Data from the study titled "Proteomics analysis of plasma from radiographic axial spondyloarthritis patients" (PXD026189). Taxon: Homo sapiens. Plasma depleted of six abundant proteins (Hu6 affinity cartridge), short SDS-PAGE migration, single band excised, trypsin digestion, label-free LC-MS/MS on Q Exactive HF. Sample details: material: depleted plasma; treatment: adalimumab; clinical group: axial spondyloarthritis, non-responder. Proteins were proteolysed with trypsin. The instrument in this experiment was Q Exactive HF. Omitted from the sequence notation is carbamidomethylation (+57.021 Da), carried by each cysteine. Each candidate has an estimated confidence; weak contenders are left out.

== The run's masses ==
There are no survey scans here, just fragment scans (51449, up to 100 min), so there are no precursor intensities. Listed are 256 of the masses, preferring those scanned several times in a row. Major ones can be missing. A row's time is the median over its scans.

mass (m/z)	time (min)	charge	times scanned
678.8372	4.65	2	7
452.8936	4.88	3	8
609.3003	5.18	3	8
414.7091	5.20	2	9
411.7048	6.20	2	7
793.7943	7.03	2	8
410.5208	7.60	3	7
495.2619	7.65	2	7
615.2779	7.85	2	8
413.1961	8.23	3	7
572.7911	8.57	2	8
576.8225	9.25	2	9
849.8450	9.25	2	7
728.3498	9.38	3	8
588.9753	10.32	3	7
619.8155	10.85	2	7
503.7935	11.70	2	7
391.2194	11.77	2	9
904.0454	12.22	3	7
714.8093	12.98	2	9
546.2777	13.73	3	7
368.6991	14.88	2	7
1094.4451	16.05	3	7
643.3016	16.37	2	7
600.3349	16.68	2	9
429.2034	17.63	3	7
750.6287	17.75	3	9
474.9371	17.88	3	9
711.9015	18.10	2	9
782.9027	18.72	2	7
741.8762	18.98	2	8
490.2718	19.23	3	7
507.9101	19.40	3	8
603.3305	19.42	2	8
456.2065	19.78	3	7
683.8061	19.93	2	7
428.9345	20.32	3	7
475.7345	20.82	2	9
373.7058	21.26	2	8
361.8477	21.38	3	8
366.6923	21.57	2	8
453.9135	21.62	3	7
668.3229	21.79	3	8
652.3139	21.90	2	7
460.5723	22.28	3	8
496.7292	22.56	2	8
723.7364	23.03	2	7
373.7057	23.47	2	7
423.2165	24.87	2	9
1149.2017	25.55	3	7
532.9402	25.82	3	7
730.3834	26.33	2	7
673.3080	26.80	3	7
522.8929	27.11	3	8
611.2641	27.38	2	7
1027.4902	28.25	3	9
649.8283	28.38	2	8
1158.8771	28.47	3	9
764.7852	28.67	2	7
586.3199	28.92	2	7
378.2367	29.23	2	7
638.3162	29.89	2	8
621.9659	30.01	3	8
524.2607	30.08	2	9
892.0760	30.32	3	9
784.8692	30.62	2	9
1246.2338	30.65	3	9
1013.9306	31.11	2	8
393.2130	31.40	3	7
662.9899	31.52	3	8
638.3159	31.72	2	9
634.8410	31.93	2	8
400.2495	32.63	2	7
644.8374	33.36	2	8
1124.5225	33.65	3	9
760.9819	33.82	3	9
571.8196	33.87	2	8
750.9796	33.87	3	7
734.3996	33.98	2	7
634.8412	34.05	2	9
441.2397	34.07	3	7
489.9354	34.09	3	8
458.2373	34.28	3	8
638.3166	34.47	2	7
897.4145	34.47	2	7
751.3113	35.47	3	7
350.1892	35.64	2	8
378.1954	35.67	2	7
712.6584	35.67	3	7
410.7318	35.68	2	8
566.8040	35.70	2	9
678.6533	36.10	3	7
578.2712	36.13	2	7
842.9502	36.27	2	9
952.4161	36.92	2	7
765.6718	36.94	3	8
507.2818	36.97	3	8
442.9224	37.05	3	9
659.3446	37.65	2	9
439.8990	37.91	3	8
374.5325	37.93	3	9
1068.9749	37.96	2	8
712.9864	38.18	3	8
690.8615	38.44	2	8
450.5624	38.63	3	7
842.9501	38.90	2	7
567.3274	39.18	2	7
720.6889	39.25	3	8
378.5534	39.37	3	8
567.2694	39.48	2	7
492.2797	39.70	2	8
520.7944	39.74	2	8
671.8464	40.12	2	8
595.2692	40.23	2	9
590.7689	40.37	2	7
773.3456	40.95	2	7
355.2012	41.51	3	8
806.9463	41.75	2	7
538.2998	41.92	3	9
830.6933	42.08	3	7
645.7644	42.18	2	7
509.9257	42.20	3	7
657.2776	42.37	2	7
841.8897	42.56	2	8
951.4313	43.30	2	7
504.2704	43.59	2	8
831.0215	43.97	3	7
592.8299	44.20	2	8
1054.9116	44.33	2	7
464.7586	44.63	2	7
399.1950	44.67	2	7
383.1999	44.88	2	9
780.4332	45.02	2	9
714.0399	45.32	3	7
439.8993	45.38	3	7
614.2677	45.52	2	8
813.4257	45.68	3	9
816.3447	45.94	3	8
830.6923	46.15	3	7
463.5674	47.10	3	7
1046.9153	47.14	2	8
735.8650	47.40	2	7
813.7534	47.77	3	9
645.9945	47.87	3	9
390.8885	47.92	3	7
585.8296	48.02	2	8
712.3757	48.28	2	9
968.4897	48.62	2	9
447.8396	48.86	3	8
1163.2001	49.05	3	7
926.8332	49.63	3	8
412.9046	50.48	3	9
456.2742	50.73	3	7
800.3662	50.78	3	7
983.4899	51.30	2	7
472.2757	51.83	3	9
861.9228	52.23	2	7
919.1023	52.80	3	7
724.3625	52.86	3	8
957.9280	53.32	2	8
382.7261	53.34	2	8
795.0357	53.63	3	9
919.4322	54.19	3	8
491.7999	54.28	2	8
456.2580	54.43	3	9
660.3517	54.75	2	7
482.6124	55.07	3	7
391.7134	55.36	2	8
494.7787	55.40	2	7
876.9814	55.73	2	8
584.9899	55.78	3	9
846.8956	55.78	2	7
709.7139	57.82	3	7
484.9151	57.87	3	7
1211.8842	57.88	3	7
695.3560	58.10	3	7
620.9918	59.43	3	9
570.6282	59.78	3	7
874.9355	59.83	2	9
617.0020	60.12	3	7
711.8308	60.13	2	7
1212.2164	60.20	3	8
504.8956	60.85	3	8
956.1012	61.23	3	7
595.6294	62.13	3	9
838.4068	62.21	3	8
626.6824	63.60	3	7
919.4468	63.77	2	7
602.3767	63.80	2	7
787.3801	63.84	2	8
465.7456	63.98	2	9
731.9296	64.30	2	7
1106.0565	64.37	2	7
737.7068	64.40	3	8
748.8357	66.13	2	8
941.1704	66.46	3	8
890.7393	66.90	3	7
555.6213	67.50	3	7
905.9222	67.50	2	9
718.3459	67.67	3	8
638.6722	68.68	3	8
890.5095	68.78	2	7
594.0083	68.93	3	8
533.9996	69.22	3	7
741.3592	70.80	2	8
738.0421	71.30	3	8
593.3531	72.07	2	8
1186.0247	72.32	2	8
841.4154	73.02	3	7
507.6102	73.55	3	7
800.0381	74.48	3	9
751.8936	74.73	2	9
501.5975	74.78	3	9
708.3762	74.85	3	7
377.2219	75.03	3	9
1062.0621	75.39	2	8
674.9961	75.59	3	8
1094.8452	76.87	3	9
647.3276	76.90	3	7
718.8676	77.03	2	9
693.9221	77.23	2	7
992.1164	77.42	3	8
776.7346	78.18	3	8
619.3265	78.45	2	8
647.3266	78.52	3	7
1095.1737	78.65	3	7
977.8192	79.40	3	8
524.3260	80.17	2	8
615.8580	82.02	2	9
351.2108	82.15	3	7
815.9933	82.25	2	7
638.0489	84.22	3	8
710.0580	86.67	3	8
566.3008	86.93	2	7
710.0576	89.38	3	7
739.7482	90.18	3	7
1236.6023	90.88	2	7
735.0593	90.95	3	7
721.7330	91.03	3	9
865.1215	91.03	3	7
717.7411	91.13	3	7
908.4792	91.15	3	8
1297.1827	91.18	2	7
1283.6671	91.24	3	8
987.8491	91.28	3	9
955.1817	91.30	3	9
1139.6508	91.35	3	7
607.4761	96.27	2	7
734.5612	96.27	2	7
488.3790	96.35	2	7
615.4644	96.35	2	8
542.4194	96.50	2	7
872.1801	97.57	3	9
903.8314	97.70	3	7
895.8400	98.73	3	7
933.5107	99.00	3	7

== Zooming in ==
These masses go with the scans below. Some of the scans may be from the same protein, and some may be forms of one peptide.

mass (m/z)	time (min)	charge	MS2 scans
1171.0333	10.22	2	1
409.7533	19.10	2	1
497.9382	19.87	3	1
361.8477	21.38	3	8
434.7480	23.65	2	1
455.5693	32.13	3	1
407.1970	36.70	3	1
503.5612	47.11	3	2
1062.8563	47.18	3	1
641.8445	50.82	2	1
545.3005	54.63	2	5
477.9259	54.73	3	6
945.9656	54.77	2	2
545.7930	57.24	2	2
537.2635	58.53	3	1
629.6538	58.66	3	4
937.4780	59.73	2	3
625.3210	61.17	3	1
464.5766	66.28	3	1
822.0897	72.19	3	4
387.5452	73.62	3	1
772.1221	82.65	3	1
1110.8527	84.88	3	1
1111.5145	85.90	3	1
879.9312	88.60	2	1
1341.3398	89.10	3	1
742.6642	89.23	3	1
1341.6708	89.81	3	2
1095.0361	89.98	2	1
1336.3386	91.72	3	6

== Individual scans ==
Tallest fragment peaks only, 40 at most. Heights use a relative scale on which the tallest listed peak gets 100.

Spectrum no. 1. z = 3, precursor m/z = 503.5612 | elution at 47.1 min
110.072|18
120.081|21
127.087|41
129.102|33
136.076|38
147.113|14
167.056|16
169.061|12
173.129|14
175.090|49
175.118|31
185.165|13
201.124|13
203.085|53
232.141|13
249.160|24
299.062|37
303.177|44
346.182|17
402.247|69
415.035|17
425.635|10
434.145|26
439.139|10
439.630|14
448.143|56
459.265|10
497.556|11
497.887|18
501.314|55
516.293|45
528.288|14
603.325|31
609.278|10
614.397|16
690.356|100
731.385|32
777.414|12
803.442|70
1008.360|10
Sequence: QYYEGSEIVVAGR + a calcium ion in place of two protons (+37.947 Da) (site open) (90%)
Assigned peaks:
136.076: imm. Y
175.118: y1
232.141: y2
303.177: y3
402.247: y4
497.556: parent-H2O 3+
497.887: parent-NH3 3+
501.314: y5
609.278: y11 2+
614.397: y6
1008.360: b8

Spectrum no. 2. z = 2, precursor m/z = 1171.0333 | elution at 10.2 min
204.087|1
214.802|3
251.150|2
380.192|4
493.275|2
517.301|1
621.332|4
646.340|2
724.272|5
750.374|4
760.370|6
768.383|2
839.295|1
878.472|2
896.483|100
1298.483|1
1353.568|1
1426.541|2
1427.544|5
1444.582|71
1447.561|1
Sequence: no peptide assigned

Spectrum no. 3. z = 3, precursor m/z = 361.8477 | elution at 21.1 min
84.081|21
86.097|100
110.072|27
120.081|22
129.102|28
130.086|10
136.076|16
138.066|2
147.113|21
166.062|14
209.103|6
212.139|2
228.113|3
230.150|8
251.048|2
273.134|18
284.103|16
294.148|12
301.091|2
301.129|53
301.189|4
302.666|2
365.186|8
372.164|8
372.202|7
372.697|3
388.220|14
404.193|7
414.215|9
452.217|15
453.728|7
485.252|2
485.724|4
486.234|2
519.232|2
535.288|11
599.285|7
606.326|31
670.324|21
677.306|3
Sequence: LYHAFSAM[Oxidation]K (99%)
Assigned peaks:
84.081: imm. K-NH3
86.097: imm. L/I
110.072: imm. H
120.081: imm. F
129.102: y1-H2O
130.086: y1-NH3
136.076: imm. Y
147.113: y1
209.103: internal-HA
230.150: y2-CH4SO
273.134: internal-YH-CO
294.148: y2
301.129: internal-YH
301.189: y3-CH4SO
365.186: y3
388.220: y4-CH4SO
404.193: y7 2+
414.215: b3
452.217: y4
453.728: y8-CH4SO 2+
485.252: b4
485.724: y8 2+
519.232: internal-YHAF
535.288: y5-CH4SO
599.285: y5
606.326: y6-CH4SO
670.324: y6

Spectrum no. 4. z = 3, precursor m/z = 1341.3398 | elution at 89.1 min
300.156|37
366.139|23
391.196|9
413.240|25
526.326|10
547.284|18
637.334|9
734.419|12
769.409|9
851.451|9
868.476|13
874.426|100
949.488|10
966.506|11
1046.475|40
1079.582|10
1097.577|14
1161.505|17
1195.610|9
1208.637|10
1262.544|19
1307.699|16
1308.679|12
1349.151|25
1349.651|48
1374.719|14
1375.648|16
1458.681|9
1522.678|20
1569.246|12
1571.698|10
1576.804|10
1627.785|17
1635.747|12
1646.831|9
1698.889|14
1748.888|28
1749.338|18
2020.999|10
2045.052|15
Sequence: GIEILN[Deamidated]QVQESLPELSNHASILIM[Oxidation]LTDGDPTEGVTDR (50%); GIEILNQ[Deamidated]VQESLPELSNHASILIM[Oxidation]LTDGDPTEGVTDR (35%)
Same sequence; the site is what is uncertain.
Assigned peaks (top candidate):
300.156: b3
391.196: y3
413.240: b4
526.326: b5
547.284: y5
769.409: b7
851.451: b8-NH3
868.476: b8
874.426: y8
1046.475: y10
1161.505: y11
1262.544: y12
1307.699: b12-H2O
1308.679: b12-NH3
1349.151: y25 2+
1349.651: y25 2+ iso1
1375.648: y13
1522.678: y14
1569.246: y29-NH3 2+
1635.747: y15

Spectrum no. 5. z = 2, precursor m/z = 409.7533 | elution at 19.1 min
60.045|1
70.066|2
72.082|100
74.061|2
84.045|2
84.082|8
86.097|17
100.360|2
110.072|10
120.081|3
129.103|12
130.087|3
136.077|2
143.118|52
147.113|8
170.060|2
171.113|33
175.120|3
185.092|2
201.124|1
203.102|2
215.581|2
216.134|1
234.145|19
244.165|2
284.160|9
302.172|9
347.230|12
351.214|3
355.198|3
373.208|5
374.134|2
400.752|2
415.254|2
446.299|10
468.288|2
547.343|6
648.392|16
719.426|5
Sequence: VATTVISK (99%)
Assigned peaks:
60.045: imm. S
72.082: imm. V
74.061: imm. T
84.082: imm. K-NH3
86.097: imm. L/I
129.103: y1-H2O
130.087: y1-NH3
143.118: a2
147.113: y1
171.113: b2
185.092: internal-TT-H2O
201.124: internal-TV
203.102: internal-TT
216.134: y2-H2O
234.145: y2
244.165: a3
284.160: internal-TTV-H2O
302.172: internal-TTV
347.230: y3
351.214: y7-H2O 2+
355.198: b4-H2O
373.208: b4
400.752: parent-H2O 2+
415.254: internal-TTVI
446.299: y4
547.343: y5
648.392: y6
719.426: y7

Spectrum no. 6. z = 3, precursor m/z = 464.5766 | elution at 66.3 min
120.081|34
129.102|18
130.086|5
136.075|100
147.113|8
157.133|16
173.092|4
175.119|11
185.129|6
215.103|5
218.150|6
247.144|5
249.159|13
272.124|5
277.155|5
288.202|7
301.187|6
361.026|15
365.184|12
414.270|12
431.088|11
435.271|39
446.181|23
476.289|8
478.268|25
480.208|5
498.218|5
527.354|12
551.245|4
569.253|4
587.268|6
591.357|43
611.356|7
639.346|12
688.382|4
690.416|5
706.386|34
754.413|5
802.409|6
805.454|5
Sequence: Q[Deamidated]AVDTAVDGVFIR (95%)
Assigned peaks:
120.081: imm. F
173.092: a2
175.119: y1
272.124: internal-VDG
288.202: y2
435.271: y3
498.218: b5-H2O
569.253: b6-H2O
587.268: b6
591.357: y5
688.382: y6-H2O
706.386: y6
805.454: y7

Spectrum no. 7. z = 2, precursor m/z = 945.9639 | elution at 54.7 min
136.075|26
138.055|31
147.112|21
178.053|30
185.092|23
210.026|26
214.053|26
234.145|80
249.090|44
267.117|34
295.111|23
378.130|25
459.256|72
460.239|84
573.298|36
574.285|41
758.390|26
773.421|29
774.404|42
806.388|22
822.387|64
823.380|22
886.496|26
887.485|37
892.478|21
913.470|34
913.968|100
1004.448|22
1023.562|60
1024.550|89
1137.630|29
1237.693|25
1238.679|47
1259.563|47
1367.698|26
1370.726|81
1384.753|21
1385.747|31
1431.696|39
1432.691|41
Sequence: TM[Oxidation]EQFTIHLTVNPQ[Deamidated]SK (55%); TM[Oxidation]EQFTIHLTVN[Deamidated]PQSK (40%)
Same sequence; the site is what is uncertain.
Assigned peaks (top candidate):
147.112: y1
185.092: b2-CH4SO
234.145: y2
249.090: b2
378.130: b3
460.239: y4
574.285: y5
774.404: y7
887.485: y8
913.968: parent-CH4SO 2+
1004.448: b8
1024.550: y9
1137.630: y10
1238.679: y11
1367.698: b12-CH4SO
1385.747: y12
1431.696: b12
1432.691: b12 iso1

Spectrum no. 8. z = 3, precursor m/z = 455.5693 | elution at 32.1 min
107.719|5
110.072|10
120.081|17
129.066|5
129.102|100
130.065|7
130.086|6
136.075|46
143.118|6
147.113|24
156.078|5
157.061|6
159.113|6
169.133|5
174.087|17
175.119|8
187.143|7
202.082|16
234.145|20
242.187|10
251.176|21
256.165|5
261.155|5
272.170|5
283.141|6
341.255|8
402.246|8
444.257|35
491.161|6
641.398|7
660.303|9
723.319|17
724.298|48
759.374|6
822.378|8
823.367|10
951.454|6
Sequence: NSVIKVPMM[Oxidation]N[Deamidated]SK (50%); NSVIKVPM[Oxidation]MN[Deamidated]SK (45%)
Same sequence; the site is what is uncertain.
Assigned peaks (top candidate):
129.102: y1-H2O
130.086: y1-NH3
147.113: y1
174.087: a2
202.082: b2
234.145: y2
283.141: b3-H2O
341.255: internal-VIK
491.161: internal-PMM[Oxidation]N[Deamidated]
641.398: b6
660.303: y6-CH4SO
724.298: y6
759.374: y7-CH4SO
823.367: y7
951.454: y8

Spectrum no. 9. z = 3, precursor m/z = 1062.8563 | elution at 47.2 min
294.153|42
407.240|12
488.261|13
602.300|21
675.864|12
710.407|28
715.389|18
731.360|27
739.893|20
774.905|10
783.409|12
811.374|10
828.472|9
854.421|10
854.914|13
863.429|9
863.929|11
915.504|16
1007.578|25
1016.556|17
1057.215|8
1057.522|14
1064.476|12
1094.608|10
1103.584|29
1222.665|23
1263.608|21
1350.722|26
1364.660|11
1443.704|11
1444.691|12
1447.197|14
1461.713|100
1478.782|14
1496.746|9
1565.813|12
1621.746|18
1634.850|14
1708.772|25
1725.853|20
Sequence: GHVLFRPTVSQQQSCPTCSTSLLNGHFK (99%)
Assigned peaks:
294.153: b3
407.240: b4
488.261: y4
602.300: y5
675.864: b12 2+
710.407: b6
715.389: y6
731.360: y13 2+
739.893: b13 2+
774.905: b14-NH3 2+
783.409: b14 2+
811.374: y14 2+
828.472: y7
854.421: b15-H2O 2+
854.914: b15-NH3 2+
863.429: b15 2+
863.929: b15 2+ iso1
915.504: y8
1007.578: b9
1016.556: y9
1094.608: b10
1103.584: y10
1222.665: b11
1263.608: y11
1350.722: b12
1364.660: y12
1443.704: y13-H2O
1444.691: y13-NH3
1447.197: b26 2+
1461.713: y13
1478.782: b13
1496.746: y26 2+
1565.813: b14
1621.746: y14
1708.772: y15
1725.853: b15

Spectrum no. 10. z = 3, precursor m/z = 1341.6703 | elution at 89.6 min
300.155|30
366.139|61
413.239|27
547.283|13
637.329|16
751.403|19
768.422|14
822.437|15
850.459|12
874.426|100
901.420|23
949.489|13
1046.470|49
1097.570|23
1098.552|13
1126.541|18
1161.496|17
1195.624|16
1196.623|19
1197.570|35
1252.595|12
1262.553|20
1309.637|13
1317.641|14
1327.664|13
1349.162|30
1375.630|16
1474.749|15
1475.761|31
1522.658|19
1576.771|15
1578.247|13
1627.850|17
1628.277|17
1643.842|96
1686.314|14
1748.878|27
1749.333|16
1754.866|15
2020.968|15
Sequence: GIEILNQVQ[Deamidated]ESLPELSNHASILIM[Oxidation]LTDGDPTEGVTDR with an M+1 precursor (85%)
Assigned peaks:
300.155: b3
413.239: b4
547.283: y5
751.403: b7-NH3
768.422: b7
850.459: b8-NH3
874.426: y8
1046.470: y10
1161.496: y11
1262.553: y12
1349.162: y25 2+
1375.630: y13
1522.658: y14
1578.247: y29 2+

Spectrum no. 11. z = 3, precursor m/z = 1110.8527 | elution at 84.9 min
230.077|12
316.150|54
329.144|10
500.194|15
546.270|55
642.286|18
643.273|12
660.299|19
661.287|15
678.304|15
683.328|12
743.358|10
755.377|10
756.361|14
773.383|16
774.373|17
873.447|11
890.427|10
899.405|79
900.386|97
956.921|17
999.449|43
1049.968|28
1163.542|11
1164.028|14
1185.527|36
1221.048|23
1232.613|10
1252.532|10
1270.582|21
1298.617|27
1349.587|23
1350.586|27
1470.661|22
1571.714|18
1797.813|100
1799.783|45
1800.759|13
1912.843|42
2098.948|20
Sequence: SLDFNTLVDNISVDPETGDLWVGCHPNGMK (99%)
Assigned peaks:
230.077: internal-DN
316.150: b3
329.144: internal-VDN
546.270: y5
660.299: b6-H2O
661.287: b6-NH3
678.304: b6
683.328: y6
773.383: b7-H2O
774.373: b7-NH3
873.447: b8-NH3
899.405: y16 2+
900.386: y8
956.921: y17 2+
999.449: y9
1049.968: y19 2+
1163.542: y21 2+
1185.527: y10
1221.048: y22 2+
1232.613: b11
1270.582: y23 2+
1298.617: y11
1470.661: y13
1571.714: y14
1797.813: y16
1912.843: y17
2098.948: y19

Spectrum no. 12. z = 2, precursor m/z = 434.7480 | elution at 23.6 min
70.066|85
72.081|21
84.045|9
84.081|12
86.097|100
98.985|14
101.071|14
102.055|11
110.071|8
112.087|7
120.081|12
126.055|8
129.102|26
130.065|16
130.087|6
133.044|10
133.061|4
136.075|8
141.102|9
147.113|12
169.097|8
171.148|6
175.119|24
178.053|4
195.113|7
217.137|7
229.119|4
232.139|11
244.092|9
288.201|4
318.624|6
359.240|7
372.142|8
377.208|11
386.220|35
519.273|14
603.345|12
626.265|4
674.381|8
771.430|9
Sequence: PPASEVLR (98%)
Assigned peaks:
70.066: imm. P
72.081: imm. V
84.045: imm. E-H2O
86.097: imm. L/I
102.055: imm. E
112.087: imm. R-NH3
141.102: internal-PA-CO
169.097: internal-PA
175.119: y1
195.113: b2
229.119: internal-EV
288.201: y2
386.220: y7 2+
603.345: y5
674.381: y6
771.430: y7

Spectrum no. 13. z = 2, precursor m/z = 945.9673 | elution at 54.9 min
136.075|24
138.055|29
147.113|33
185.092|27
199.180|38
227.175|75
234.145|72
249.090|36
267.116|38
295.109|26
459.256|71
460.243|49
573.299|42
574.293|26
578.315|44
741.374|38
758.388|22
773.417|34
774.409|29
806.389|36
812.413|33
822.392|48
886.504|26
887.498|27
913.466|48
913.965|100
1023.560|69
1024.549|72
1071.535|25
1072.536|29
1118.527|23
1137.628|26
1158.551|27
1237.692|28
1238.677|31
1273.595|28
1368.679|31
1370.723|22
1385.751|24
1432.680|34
Sequence: no reliable match

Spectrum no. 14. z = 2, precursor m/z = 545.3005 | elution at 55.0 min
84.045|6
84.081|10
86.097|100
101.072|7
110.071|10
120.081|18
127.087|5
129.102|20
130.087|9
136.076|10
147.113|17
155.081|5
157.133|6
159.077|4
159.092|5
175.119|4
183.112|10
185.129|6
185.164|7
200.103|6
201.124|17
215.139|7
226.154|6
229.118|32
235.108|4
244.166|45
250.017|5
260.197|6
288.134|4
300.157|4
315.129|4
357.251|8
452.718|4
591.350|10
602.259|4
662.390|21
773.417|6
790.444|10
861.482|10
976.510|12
Sequence: LDAQASFLPK (99%)
Assigned peaks:
84.045: imm. Q-NH3
84.081: imm. K-NH3
86.097: imm. L/I
101.072: imm. Q
120.081: imm. F
129.102: y1-H2O
130.087: y1-NH3
147.113: y1
159.077: internal-AS
200.103: internal-AQ
201.124: a2
226.154: y2-H2O
229.118: b2
235.108: internal-SF
244.166: y2
300.157: b3
315.129: internal-DAQ
357.251: y3
591.350: y5
662.390: y6
773.417: y7-NH3
790.444: y7
861.482: y8
976.510: y9

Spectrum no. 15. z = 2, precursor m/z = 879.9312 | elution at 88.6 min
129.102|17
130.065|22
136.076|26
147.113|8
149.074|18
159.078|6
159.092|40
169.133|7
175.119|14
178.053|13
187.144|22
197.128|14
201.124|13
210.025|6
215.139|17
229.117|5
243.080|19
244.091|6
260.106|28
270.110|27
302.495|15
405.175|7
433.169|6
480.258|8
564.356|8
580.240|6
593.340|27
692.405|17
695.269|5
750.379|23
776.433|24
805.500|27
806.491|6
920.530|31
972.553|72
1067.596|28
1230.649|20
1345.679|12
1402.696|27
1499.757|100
Sequence: MQPGDYFDLVLFGTR (99%)
Assigned peaks:
136.076: imm. Y
159.078: internal-GT
175.119: y1
201.124: internal-DL-CO
229.117: internal-DL
243.080: b2-NH3
260.106: b2
270.110: internal-PGD
433.169: internal-PGDY
480.258: y4
580.240: internal-PGDYF
593.340: y5
692.405: y6
695.269: internal-PGDYFD
750.379: y13 2+
805.500: y7
920.530: y8
1067.596: y9
1230.649: y10
1345.679: y11
1402.696: y12
1499.757: y13

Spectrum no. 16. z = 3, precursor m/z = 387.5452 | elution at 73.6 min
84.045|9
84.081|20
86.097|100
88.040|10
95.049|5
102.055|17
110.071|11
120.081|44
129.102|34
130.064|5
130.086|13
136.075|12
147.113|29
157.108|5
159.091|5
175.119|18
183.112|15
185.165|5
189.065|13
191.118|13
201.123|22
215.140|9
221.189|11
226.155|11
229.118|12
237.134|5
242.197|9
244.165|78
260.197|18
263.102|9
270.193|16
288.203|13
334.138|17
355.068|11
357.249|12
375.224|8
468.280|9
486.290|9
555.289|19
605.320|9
Sequence: EVAFDLEIPK (99%)
Assigned peaks:
84.045: imm. E-H2O
84.081: imm. K-NH3
86.097: imm. L/I
88.040: imm. D
102.055: a1
120.081: imm. F
129.102: y1-H2O
130.086: y1-NH3
147.113: y1
201.123: a2
226.155: y2-H2O
229.118: b2
244.165: y2
263.102: internal-FD
334.138: internal-AFD
357.249: y3
468.280: y4-H2O
486.290: y4

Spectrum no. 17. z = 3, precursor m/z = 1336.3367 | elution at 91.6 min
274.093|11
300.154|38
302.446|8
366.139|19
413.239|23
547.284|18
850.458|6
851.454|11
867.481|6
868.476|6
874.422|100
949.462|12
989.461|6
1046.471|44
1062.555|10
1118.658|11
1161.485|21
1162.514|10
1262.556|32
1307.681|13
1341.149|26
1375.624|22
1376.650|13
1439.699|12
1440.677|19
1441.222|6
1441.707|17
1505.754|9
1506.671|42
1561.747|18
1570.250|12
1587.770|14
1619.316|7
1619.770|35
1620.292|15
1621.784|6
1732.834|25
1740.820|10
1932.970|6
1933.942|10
Sequence: GIEILNQ[Deamidated]VQESLPELSNHASILIMLTDGDPTEGVTDR with an M+1 precursor (85%)
Assigned peaks:
300.154: b3
413.239: b4
547.284: y5
850.458: b8-H2O
851.454: b8-NH3
868.476: b8
874.422: y8
989.461: y9
1046.471: y10
1161.485: y11
1262.556: y12
1307.681: b12-H2O
1341.149: y25 2+
1375.624: y13
1441.222: y27 2+
1505.754: y28 2+
1506.671: y14
1619.316: y30 2+
1619.770: y15
1732.834: y16
1740.820: y32 2+
1932.970: y18

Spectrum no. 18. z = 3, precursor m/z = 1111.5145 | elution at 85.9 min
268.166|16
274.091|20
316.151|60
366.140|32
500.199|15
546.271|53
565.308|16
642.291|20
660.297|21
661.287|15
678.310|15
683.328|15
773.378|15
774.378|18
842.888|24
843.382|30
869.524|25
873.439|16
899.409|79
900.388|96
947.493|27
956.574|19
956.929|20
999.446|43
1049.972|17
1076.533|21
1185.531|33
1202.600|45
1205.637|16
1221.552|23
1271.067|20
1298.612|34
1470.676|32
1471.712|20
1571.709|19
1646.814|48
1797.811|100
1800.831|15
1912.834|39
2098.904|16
Sequence: SLDFNTLVDN[Deamidated]ISVDPETGDLWVGCHPNGMK with an M+1 precursor (90%)
Assigned peaks:
316.151: b3
500.199: internal-PETGD
546.271: y5
660.297: b6-H2O
661.287: b6-NH3
678.310: b6
683.328: y6
773.378: b7-H2O
774.378: b7-NH3
873.439: b8-NH3
899.409: y16 2+
900.388: y8
956.929: y17 2+
999.446: y9
1049.972: y19 2+
1185.531: y10
1221.552: y22 2+
1271.067: y23 2+
1298.612: y11
1470.676: y13
1571.709: y14
1797.811: y16
1912.834: y17

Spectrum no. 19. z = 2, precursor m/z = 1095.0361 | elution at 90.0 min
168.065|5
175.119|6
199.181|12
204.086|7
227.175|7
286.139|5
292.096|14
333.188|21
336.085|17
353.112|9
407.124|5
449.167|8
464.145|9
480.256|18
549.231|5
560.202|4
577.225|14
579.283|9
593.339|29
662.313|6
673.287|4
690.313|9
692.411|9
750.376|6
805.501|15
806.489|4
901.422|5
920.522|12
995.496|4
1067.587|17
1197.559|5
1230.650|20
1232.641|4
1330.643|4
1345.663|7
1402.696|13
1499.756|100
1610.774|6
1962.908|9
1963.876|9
Against scan 15, the neutral mass is about 430.21 Da heavier. Shared peaks include scan 15's y7, y8, y9, y10, y11, y12, y13 and y13 2+. Shifted by that mass: that scan's b2 to 690.313 (b6 here).
Sequence: ILGDM[Dioxidation]QPGDYFDLVLFGTR (85%)
Assigned peaks:
175.119: y1
199.181: a2
227.175: b2
286.139: internal-LGD
292.096: internal-M[Dioxidation]Q
333.188: y3
336.085: internal-GDM[Dioxidation]
407.124: internal-DM[Dioxidation]Q
449.167: internal-LGDM[Dioxidation]
464.145: internal-GDM[Dioxidation]Q
480.256: y4
593.339: y5
662.313: a6
673.287: b6-NH3
690.313: b6
692.411: y6
750.376: y13 2+
805.501: y7
920.522: y8
1067.587: y9
1230.650: y10
1345.663: y11
1402.696: y12
1499.756: y13
1610.774: y14-NH3
1962.908: y17

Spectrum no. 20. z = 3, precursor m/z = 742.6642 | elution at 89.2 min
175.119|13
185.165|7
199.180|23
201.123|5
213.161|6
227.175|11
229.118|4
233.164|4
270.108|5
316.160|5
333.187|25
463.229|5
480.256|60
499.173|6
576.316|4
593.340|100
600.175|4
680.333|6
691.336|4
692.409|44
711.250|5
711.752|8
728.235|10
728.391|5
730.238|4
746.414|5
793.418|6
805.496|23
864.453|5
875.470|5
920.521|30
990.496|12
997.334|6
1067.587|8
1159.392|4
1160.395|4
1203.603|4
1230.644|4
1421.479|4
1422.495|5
Against scan 19, this peptide measures about 36.91 Da heavier. The peaks in common include that scan's y3, y4, y5, y6, y7, y8, y9 and y10.
Sequence: ILGDM[Oxidation]QPGDYFDLVLFGTR, carrying an iron(III) ion in place of three protons (+52.911 Da) at an undetermined site (60%); ILGDMQP[Oxidation]GDYFDLVLFGTR, carrying an iron(III) ion in place of three protons (+52.911 Da) at an undetermined site (25%)
Same sequence; the site is what is uncertain.
Assigned peaks (top candidate):
175.119: y1
185.165: internal-LV-CO
199.180: a2
201.123: internal-DL-CO
213.161: internal-LV
227.175: b2
229.118: internal-DL
316.160: y3-NH3
333.187: y3
463.229: y4-NH3
480.256: y4
576.316: y5-NH3
593.340: y5
692.409: y6
805.496: y7
920.521: y8
1067.587: y9
1159.392: b10
1160.395: b10 iso1
1230.644: y10
1421.479: b12

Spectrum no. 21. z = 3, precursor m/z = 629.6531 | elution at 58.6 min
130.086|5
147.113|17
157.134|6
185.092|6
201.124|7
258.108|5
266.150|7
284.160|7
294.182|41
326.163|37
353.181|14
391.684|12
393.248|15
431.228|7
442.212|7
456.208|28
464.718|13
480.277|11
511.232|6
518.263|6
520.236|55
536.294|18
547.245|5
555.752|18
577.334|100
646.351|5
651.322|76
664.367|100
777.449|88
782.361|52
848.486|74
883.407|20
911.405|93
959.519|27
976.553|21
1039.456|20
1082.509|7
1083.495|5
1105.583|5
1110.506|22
Sequence: HRLEDMEQALSPSVFK (99%)
Assigned peaks:
130.086: y1-NH3
147.113: y1
185.092: internal-SP
201.124: internal-LS
258.108: internal-EQ
266.150: internal-PSV-H2O
284.160: internal-PSV
294.182: y2
326.163: b5 2+
391.684: b6 2+
393.248: y3
431.228: internal-PSVF
456.208: b7 2+
480.277: y4
511.232: b8-H2O 2+
520.236: b8 2+
536.294: b4
547.245: b9-NH3 2+
555.752: b9 2+
577.334: y5
646.351: y6-H2O
651.322: b5
664.367: y6
777.449: y7
782.361: b6
848.486: y8
883.407: a7
911.405: b7
959.519: y9-NH3
976.553: y9
1039.456: b8
1082.509: a9
1105.583: y10
1110.506: b9

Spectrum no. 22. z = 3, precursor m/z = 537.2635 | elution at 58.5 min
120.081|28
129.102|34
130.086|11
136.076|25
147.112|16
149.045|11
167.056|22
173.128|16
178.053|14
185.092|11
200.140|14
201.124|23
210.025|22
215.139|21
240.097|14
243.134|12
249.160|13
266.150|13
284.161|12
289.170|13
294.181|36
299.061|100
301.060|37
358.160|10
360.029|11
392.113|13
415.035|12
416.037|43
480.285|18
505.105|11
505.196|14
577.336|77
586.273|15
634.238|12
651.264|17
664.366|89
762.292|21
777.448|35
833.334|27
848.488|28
Relative to scan 21, the neutral mass is about 277.17 Da lighter. The peaks in common include scan 21's y1, y2, y4, y5, y6, y7 and y8. Moved by the same mass: scan 21's b6 to 505.196 (b4 here), b7 to 634.238 (b5 here), b8 to 762.292 (b6 here), b9 to 833.334 (b7 here).
Sequence: LEDM[Oxidation]EQALSPSVFK (99%)
Assigned peaks:
120.081: imm. F
129.102: y1-H2O
130.086: y1-NH3
147.112: y1
173.128: internal-LS-CO
185.092: internal-SP
201.124: internal-LS
215.139: a2
243.134: b2
266.150: internal-PSV-H2O
284.161: internal-PSV
289.170: y5 2+
294.181: y2
358.160: b3
392.113: internal-EDM[Oxidation]
480.285: y4
505.196: b4
577.336: y5
634.238: b5
664.366: y6
762.292: b6
777.448: y7
833.334: b7
848.488: y8

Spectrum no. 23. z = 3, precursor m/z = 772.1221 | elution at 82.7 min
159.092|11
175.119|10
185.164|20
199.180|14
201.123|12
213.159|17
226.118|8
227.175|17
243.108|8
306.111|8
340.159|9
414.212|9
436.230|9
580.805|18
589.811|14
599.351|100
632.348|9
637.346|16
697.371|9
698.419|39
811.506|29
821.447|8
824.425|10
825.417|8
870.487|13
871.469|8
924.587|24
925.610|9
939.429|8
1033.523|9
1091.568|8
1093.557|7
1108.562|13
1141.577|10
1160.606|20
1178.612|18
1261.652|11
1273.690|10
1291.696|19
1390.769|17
Sequence: VGQLQ[Deamidated]LSHNLSLVILVPQNLK (30%); VGQ[Deamidated]LQLSHNLSLVILVPQNLK (30%); VGQLQLSHN[Deamidated]LSLVILVPQNLK (30%)
Same sequence; the site is what is uncertain.
Assigned peaks (top candidate):
185.164: internal-LV-CO
199.180: internal-IL-CO
201.123: internal-LS
213.159: internal-LV
226.118: internal-PQ
227.175: internal-IL
243.108: internal-QN
340.159: internal-PQN
580.805: b11-H2O 2+
589.811: b11 2+
599.351: y5
637.346: b12-H2O 2+
698.419: y6
811.506: y7
924.587: y8
1160.606: b11-H2O
1178.612: b11
1273.690: b12-H2O
1291.696: b12
1390.769: b13

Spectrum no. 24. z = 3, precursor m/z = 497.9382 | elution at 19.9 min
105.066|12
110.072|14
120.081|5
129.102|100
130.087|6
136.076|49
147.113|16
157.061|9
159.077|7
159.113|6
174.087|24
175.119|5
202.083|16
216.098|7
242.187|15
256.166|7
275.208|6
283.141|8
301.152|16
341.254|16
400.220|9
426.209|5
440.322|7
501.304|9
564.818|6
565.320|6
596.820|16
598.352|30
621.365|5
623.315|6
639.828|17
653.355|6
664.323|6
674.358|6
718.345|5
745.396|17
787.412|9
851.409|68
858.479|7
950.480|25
Sequence: NSVIKVPMM[Oxidation]NSKK (90%); NSVIKVPM[Oxidation]MNSKK (10%)
Same sequence; the site is what is uncertain.
Assigned peaks (top candidate):
129.102: y1-H2O
130.087: y1-NH3
147.113: y1
174.087: a2
202.083: b2
275.208: y2
283.141: b3-H2O
301.152: b3
341.254: internal-VIK
426.209: y7 2+
440.322: internal-VIKV
623.315: y5
787.412: y7-CH4SO
851.409: y7
950.480: y8

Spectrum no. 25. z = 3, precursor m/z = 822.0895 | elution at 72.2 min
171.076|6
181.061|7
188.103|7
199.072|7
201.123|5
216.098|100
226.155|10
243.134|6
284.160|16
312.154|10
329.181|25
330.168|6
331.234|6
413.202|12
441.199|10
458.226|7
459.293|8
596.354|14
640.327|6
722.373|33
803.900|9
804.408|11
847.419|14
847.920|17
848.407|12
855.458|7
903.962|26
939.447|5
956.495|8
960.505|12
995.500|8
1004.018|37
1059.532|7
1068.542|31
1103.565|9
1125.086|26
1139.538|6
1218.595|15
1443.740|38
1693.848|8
Sequence: TNLESILSYPKDFTCVHQALK (99%)
Assigned peaks:
188.103: a2
199.072: b2-NH3
201.123: internal-SI
216.098: b2
226.155: internal-PK
243.134: internal-LE
312.154: b3-NH3
329.181: b3
330.168: internal-LES
331.234: y3
441.199: b4-NH3
458.226: b4
459.293: y4
596.354: y5
640.327: b6-H2O
722.373: y12 2+
803.900: y13 2+
804.408: y13 2+ iso1
847.419: y14 2+
847.920: y14 2+ iso1
855.458: y7
903.962: y15 2+
956.495: y8
960.505: y16 2+
995.500: y17-NH3 2+
1004.018: y17 2+
1059.532: y18-H2O 2+
1068.542: y18 2+
1103.565: y9
1125.086: y19 2+
1218.595: y10
1443.740: y12
1693.848: y14

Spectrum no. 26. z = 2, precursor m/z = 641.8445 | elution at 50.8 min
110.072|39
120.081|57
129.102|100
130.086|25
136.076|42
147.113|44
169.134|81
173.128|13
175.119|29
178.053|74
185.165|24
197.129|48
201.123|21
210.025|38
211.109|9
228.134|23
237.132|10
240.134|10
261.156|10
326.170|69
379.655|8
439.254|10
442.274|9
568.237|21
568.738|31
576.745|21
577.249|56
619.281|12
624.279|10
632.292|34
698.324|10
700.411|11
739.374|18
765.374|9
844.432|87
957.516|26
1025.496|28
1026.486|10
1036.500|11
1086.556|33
Sequence: PVELPNCNLVK (85%)
Assigned peaks:
129.102: y1-H2O
130.086: y1-NH3
147.113: y1
169.134: a2
197.129: b2
326.170: b3
439.254: b4
698.324: internal-PNCNLV
844.432: y7
957.516: y8
1086.556: y9

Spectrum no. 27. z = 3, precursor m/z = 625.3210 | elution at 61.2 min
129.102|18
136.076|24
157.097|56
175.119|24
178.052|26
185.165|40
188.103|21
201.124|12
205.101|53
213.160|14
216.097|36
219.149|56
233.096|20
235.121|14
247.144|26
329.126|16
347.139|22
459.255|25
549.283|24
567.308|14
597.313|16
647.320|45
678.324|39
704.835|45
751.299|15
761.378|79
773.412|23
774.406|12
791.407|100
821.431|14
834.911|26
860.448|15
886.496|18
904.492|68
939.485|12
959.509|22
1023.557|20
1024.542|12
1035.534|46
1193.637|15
Sequence: TMEQFTIHLTVNPQSK (90%)
Assigned peaks:
129.102: y1-H2O
205.101: a2
233.096: b2
459.255: y4
773.412: y7
821.431: y14 2+
886.496: y8
1023.557: y9
Further peaks fit a co-eluting peptide: NTMILEICTR (2+), giving y1 175.119, b2 216.097, b3 347.139, y4 549.283, y5 678.324, y6 791.407, y7 904.492, y8 1035.534

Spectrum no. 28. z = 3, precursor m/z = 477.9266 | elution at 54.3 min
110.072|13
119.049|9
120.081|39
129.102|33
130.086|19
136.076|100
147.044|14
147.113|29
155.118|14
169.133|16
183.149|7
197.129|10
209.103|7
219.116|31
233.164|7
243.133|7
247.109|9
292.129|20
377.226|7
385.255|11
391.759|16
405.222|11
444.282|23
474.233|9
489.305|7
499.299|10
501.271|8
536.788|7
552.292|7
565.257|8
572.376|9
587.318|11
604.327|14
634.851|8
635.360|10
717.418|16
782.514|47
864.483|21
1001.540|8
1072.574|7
Sequence: YPVAHFIDQTLK (99%)
Assigned peaks:
110.072: imm. H
120.081: imm. F
129.102: y1-H2O
130.086: y1-NH3
136.076: imm. Y
147.113: y1
169.133: internal-PV-CO
197.129: internal-PV
209.103: internal-AH
405.222: internal-PVAH
489.305: y4
501.271: y8 2+
536.788: y9 2+
552.292: internal-PVAHF
604.327: y5
634.851: y11 2+
717.418: y6
864.483: y7
1001.540: y8
1072.574: y9

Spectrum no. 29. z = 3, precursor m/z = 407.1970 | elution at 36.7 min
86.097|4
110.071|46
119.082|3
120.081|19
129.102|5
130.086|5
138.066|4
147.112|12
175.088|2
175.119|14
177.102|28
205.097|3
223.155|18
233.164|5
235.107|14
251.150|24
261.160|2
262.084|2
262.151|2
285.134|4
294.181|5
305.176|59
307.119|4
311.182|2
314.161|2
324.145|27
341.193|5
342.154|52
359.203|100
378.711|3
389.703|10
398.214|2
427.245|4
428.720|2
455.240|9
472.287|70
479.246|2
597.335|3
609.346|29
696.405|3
Sequence: DFTCVHQ[Deamidated]ALK (80%)
Assigned peaks:
86.097: imm. L/I
110.071: imm. H
120.081: imm. F
129.102: y1-H2O
130.086: y1-NH3
147.112: y1
235.107: a2
428.720: y7 2+
479.246: y8 2+
597.335: y5
696.405: y6

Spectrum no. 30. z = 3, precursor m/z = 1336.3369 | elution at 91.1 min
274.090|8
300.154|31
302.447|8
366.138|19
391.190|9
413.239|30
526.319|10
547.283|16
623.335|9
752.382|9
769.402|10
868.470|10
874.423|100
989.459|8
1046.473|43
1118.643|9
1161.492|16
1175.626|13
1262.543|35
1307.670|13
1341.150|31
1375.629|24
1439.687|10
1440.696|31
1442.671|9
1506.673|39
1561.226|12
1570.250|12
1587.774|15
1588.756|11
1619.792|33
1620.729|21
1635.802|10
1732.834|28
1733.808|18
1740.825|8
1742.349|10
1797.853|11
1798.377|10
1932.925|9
Sequence: GIEILNQ[Deamidated]VQESLPELSNHASILIMLTDGDPTEGVTDR with an M+1 precursor (30%); GIEILNQ[Deamidated]VQ[Deamidated]ESLPELSNHASILIMLTDGDPTEGVTDR (30%); GIEILN[Deamidated]QVQ[Deamidated]ESLPELSNHASILIMLTDGDPTEGVTDR (15%); GIEILNQ[Deamidated]VQESLPELSN[Deamidated]HASILIMLTDGDPTEGVTDR (5%)
Assigned peaks (top candidate):
300.154: b3
391.190: y3
413.239: b4
526.319: b5
547.283: y5
623.335: b6-NH3
752.382: b7-NH3
769.402: b7
868.470: b8
874.423: y8
989.459: y9
1046.473: y10
1161.492: y11
1262.543: y12
1307.670: b12-H2O
1341.150: y25 2+
1375.629: y13
1506.673: y14
1561.226: y29-NH3 2+
1732.834: y16
1740.825: y32 2+
1932.925: y18

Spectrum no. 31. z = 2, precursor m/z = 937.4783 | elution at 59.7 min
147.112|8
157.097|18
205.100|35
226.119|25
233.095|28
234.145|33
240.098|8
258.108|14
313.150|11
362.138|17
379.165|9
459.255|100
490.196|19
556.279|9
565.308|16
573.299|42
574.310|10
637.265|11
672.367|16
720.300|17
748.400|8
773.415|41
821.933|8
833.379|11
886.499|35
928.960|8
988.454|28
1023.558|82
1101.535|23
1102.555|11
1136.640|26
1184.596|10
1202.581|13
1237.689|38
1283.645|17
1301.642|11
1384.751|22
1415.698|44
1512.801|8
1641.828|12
Same neutral mass as scan 27, at another charge. Recurring here: that scan's b2, y4, y7, y8 and y9.
Sequence: TMEQFTIHLTVNPQSK (99%)
Assigned peaks:
147.112: y1
205.100: a2
226.119: internal-PQ
233.095: b2
234.145: y2
240.098: internal-EQ-H2O
258.108: internal-EQ
313.150: internal-PQS
362.138: b3
459.255: y4
490.196: b4
573.299: y5
637.265: b5
672.367: y6
720.300: b6-H2O
748.400: y13-NH3 2+
773.415: y7
833.379: b7-H2O
886.499: y8
928.960: parent-NH3 2+
988.454: b8
1023.558: y9
1101.535: b9
1136.640: y10
1202.581: b10
1237.689: y11
1283.645: b11-H2O
1384.751: y12
1415.698: b12

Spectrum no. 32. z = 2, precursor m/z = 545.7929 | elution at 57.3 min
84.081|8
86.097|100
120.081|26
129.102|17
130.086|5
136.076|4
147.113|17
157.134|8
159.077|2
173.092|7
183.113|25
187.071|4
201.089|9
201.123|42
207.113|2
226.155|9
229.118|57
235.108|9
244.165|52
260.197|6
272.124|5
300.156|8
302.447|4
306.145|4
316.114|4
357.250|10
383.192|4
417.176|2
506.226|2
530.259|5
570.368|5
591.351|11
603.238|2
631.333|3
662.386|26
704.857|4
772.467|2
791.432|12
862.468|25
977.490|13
Against scan 14, the neutral mass is about 0.98 Da heavier. The peaks in common include that scan's b2, b3, y1, y2, y3, y5 and y6. Shifted by that mass: scan 14's y7 to 791.432, y8 to 862.468, y9 to 977.490.
Sequence: LDAQ[Deamidated]ASFLPK (99%)
Assigned peaks:
84.081: imm. K-NH3
86.097: imm. L/I
120.081: imm. F
129.102: y1-H2O
130.086: y1-NH3
147.113: y1
159.077: internal-AS
173.092: internal-AQ[Deamidated]-CO
187.071: internal-DA
201.089: internal-AQ[Deamidated]
201.123: a2
207.113: internal-SF-CO
226.155: y2-H2O
229.118: b2
235.108: internal-SF
244.165: y2
272.124: internal-AQ[Deamidated]A
300.156: b3
306.145: internal-ASF
316.114: internal-DAQ[Deamidated]
357.250: y3
591.351: y5
662.386: y6
791.432: y7
862.468: y8
977.490: y9

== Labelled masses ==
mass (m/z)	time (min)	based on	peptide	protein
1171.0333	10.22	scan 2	unknown	-
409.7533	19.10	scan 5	VATTVISK	SERPING1
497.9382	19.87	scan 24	NSVIKVPMM[Oxidation]NSKK (site uncertain)	SERPING1
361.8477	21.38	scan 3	LYHAFSAM[Oxidation]K	SERPING1
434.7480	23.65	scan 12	PPASEVLR	PON1
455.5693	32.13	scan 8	NSVIKVPMM[Oxidation]N[Deamidated]SK (site uncertain)	SERPING1
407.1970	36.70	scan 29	DFTCVHQ[Deamidated]ALK (uncertain)	SERPING1, if the peptide is right
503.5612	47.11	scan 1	QYYEGSEIVVAGR with a calcium ion in place of two protons (+37.947 Da) (unlocalised)	ITIH1
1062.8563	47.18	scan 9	GHVLFRPTVSQQQSCPTCSTSLLNGHFK	ITIH1
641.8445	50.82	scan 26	PVELPNCNLVK	PON1
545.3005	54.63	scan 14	LDAQASFLPK	ITIH1
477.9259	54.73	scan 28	YPVAHFIDQTLK	SERPING1
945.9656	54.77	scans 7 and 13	TM[Oxidation]EQFTIHLTVNPQ[Deamidated]SK (site uncertain)	ITIH1
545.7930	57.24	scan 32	LDAQ[Deamidated]ASFLPK	ITIH1
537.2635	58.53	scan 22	LEDM[Oxidation]EQALSPSVFK	SERPING1
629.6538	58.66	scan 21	HRLEDMEQALSPSVFK	SERPING1
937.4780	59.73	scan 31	TMEQFTIHLTVNPQSK	ITIH1
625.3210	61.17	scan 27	TMEQFTIHLTVNPQSK	ITIH1
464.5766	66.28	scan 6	Q[Deamidated]AVDTAVDGVFIR	ITIH1
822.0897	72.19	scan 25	TNLESILSYPKDFTCVHQALK	SERPING1
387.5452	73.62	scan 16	EVAFDLEIPK	ITIH1
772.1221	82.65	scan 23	VGQLQ[Deamidated]LSHNLSLVILVPQNLK (site uncertain)	SERPING1
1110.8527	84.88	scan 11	SLDFNTLVDNISVDPETGDLWVGCHPNGMK	PON1
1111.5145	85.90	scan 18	SLDFNTLVDN[Deamidated]ISVDPETGDLWVGCHPNGMK with an M+1 precursor	PON1
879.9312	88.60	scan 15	MQPGDYFDLVLFGTR	ITIH1
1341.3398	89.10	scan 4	GIEILN[Deamidated]QVQESLPELSNHASILIM[Oxidation]LTDGDPTEGVTDR (site uncertain)	ITIH1
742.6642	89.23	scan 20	ILGDM[Oxidation]QPGDYFDLVLFGTR plus an iron(III) ion in place of three protons (+52.911 Da), site not determined (site uncertain)	ITIH1
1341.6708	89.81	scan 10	GIEILNQVQ[Deamidated]ESLPELSNHASILIM[Oxidation]LTDGDPTEGVTDR with an M+1 precursor	ITIH1
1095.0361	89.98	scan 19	ILGDM[Dioxidation]QPGDYFDLVLFGTR	ITIH1
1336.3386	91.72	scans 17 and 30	GIEILNQ[Deamidated]VQESLPELSNHASILIMLTDGDPTEGVTDR with an M+1 precursor	ITIH1

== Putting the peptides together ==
- Scans 1, 4, 6, 7, 9, 10, 14, 15, 16, 17, 19, 20, 27, 30, 31 and 32: 9 peptides of Inter-alpha-trypsin inhibitor heavy chain H1 (ITIH1, P19827). These scans cover residues 42-54, 84-93, 142-157, 205-214, 230-257, 318-336, 377-413 and 502-514 of its 911 residues.
- Scans 3, 5, 8, 21, 22, 23, 24, 25 and 28: 9 peptides of Plasma protease C1 inhibitor (SERPING1, P05155). These scans cover residues 45-52, 153-161, 191-211, 317-341 and 344-380 of its 500 residues. Scan 29 may belong here too.
- Scans 11, 12, 18 and 26: 3 peptides of Serum paraoxonase/arylesterase 1 (PON1, P27169). These scans cover residues 36-46, 261-290 and 299-306 of its 355 residues.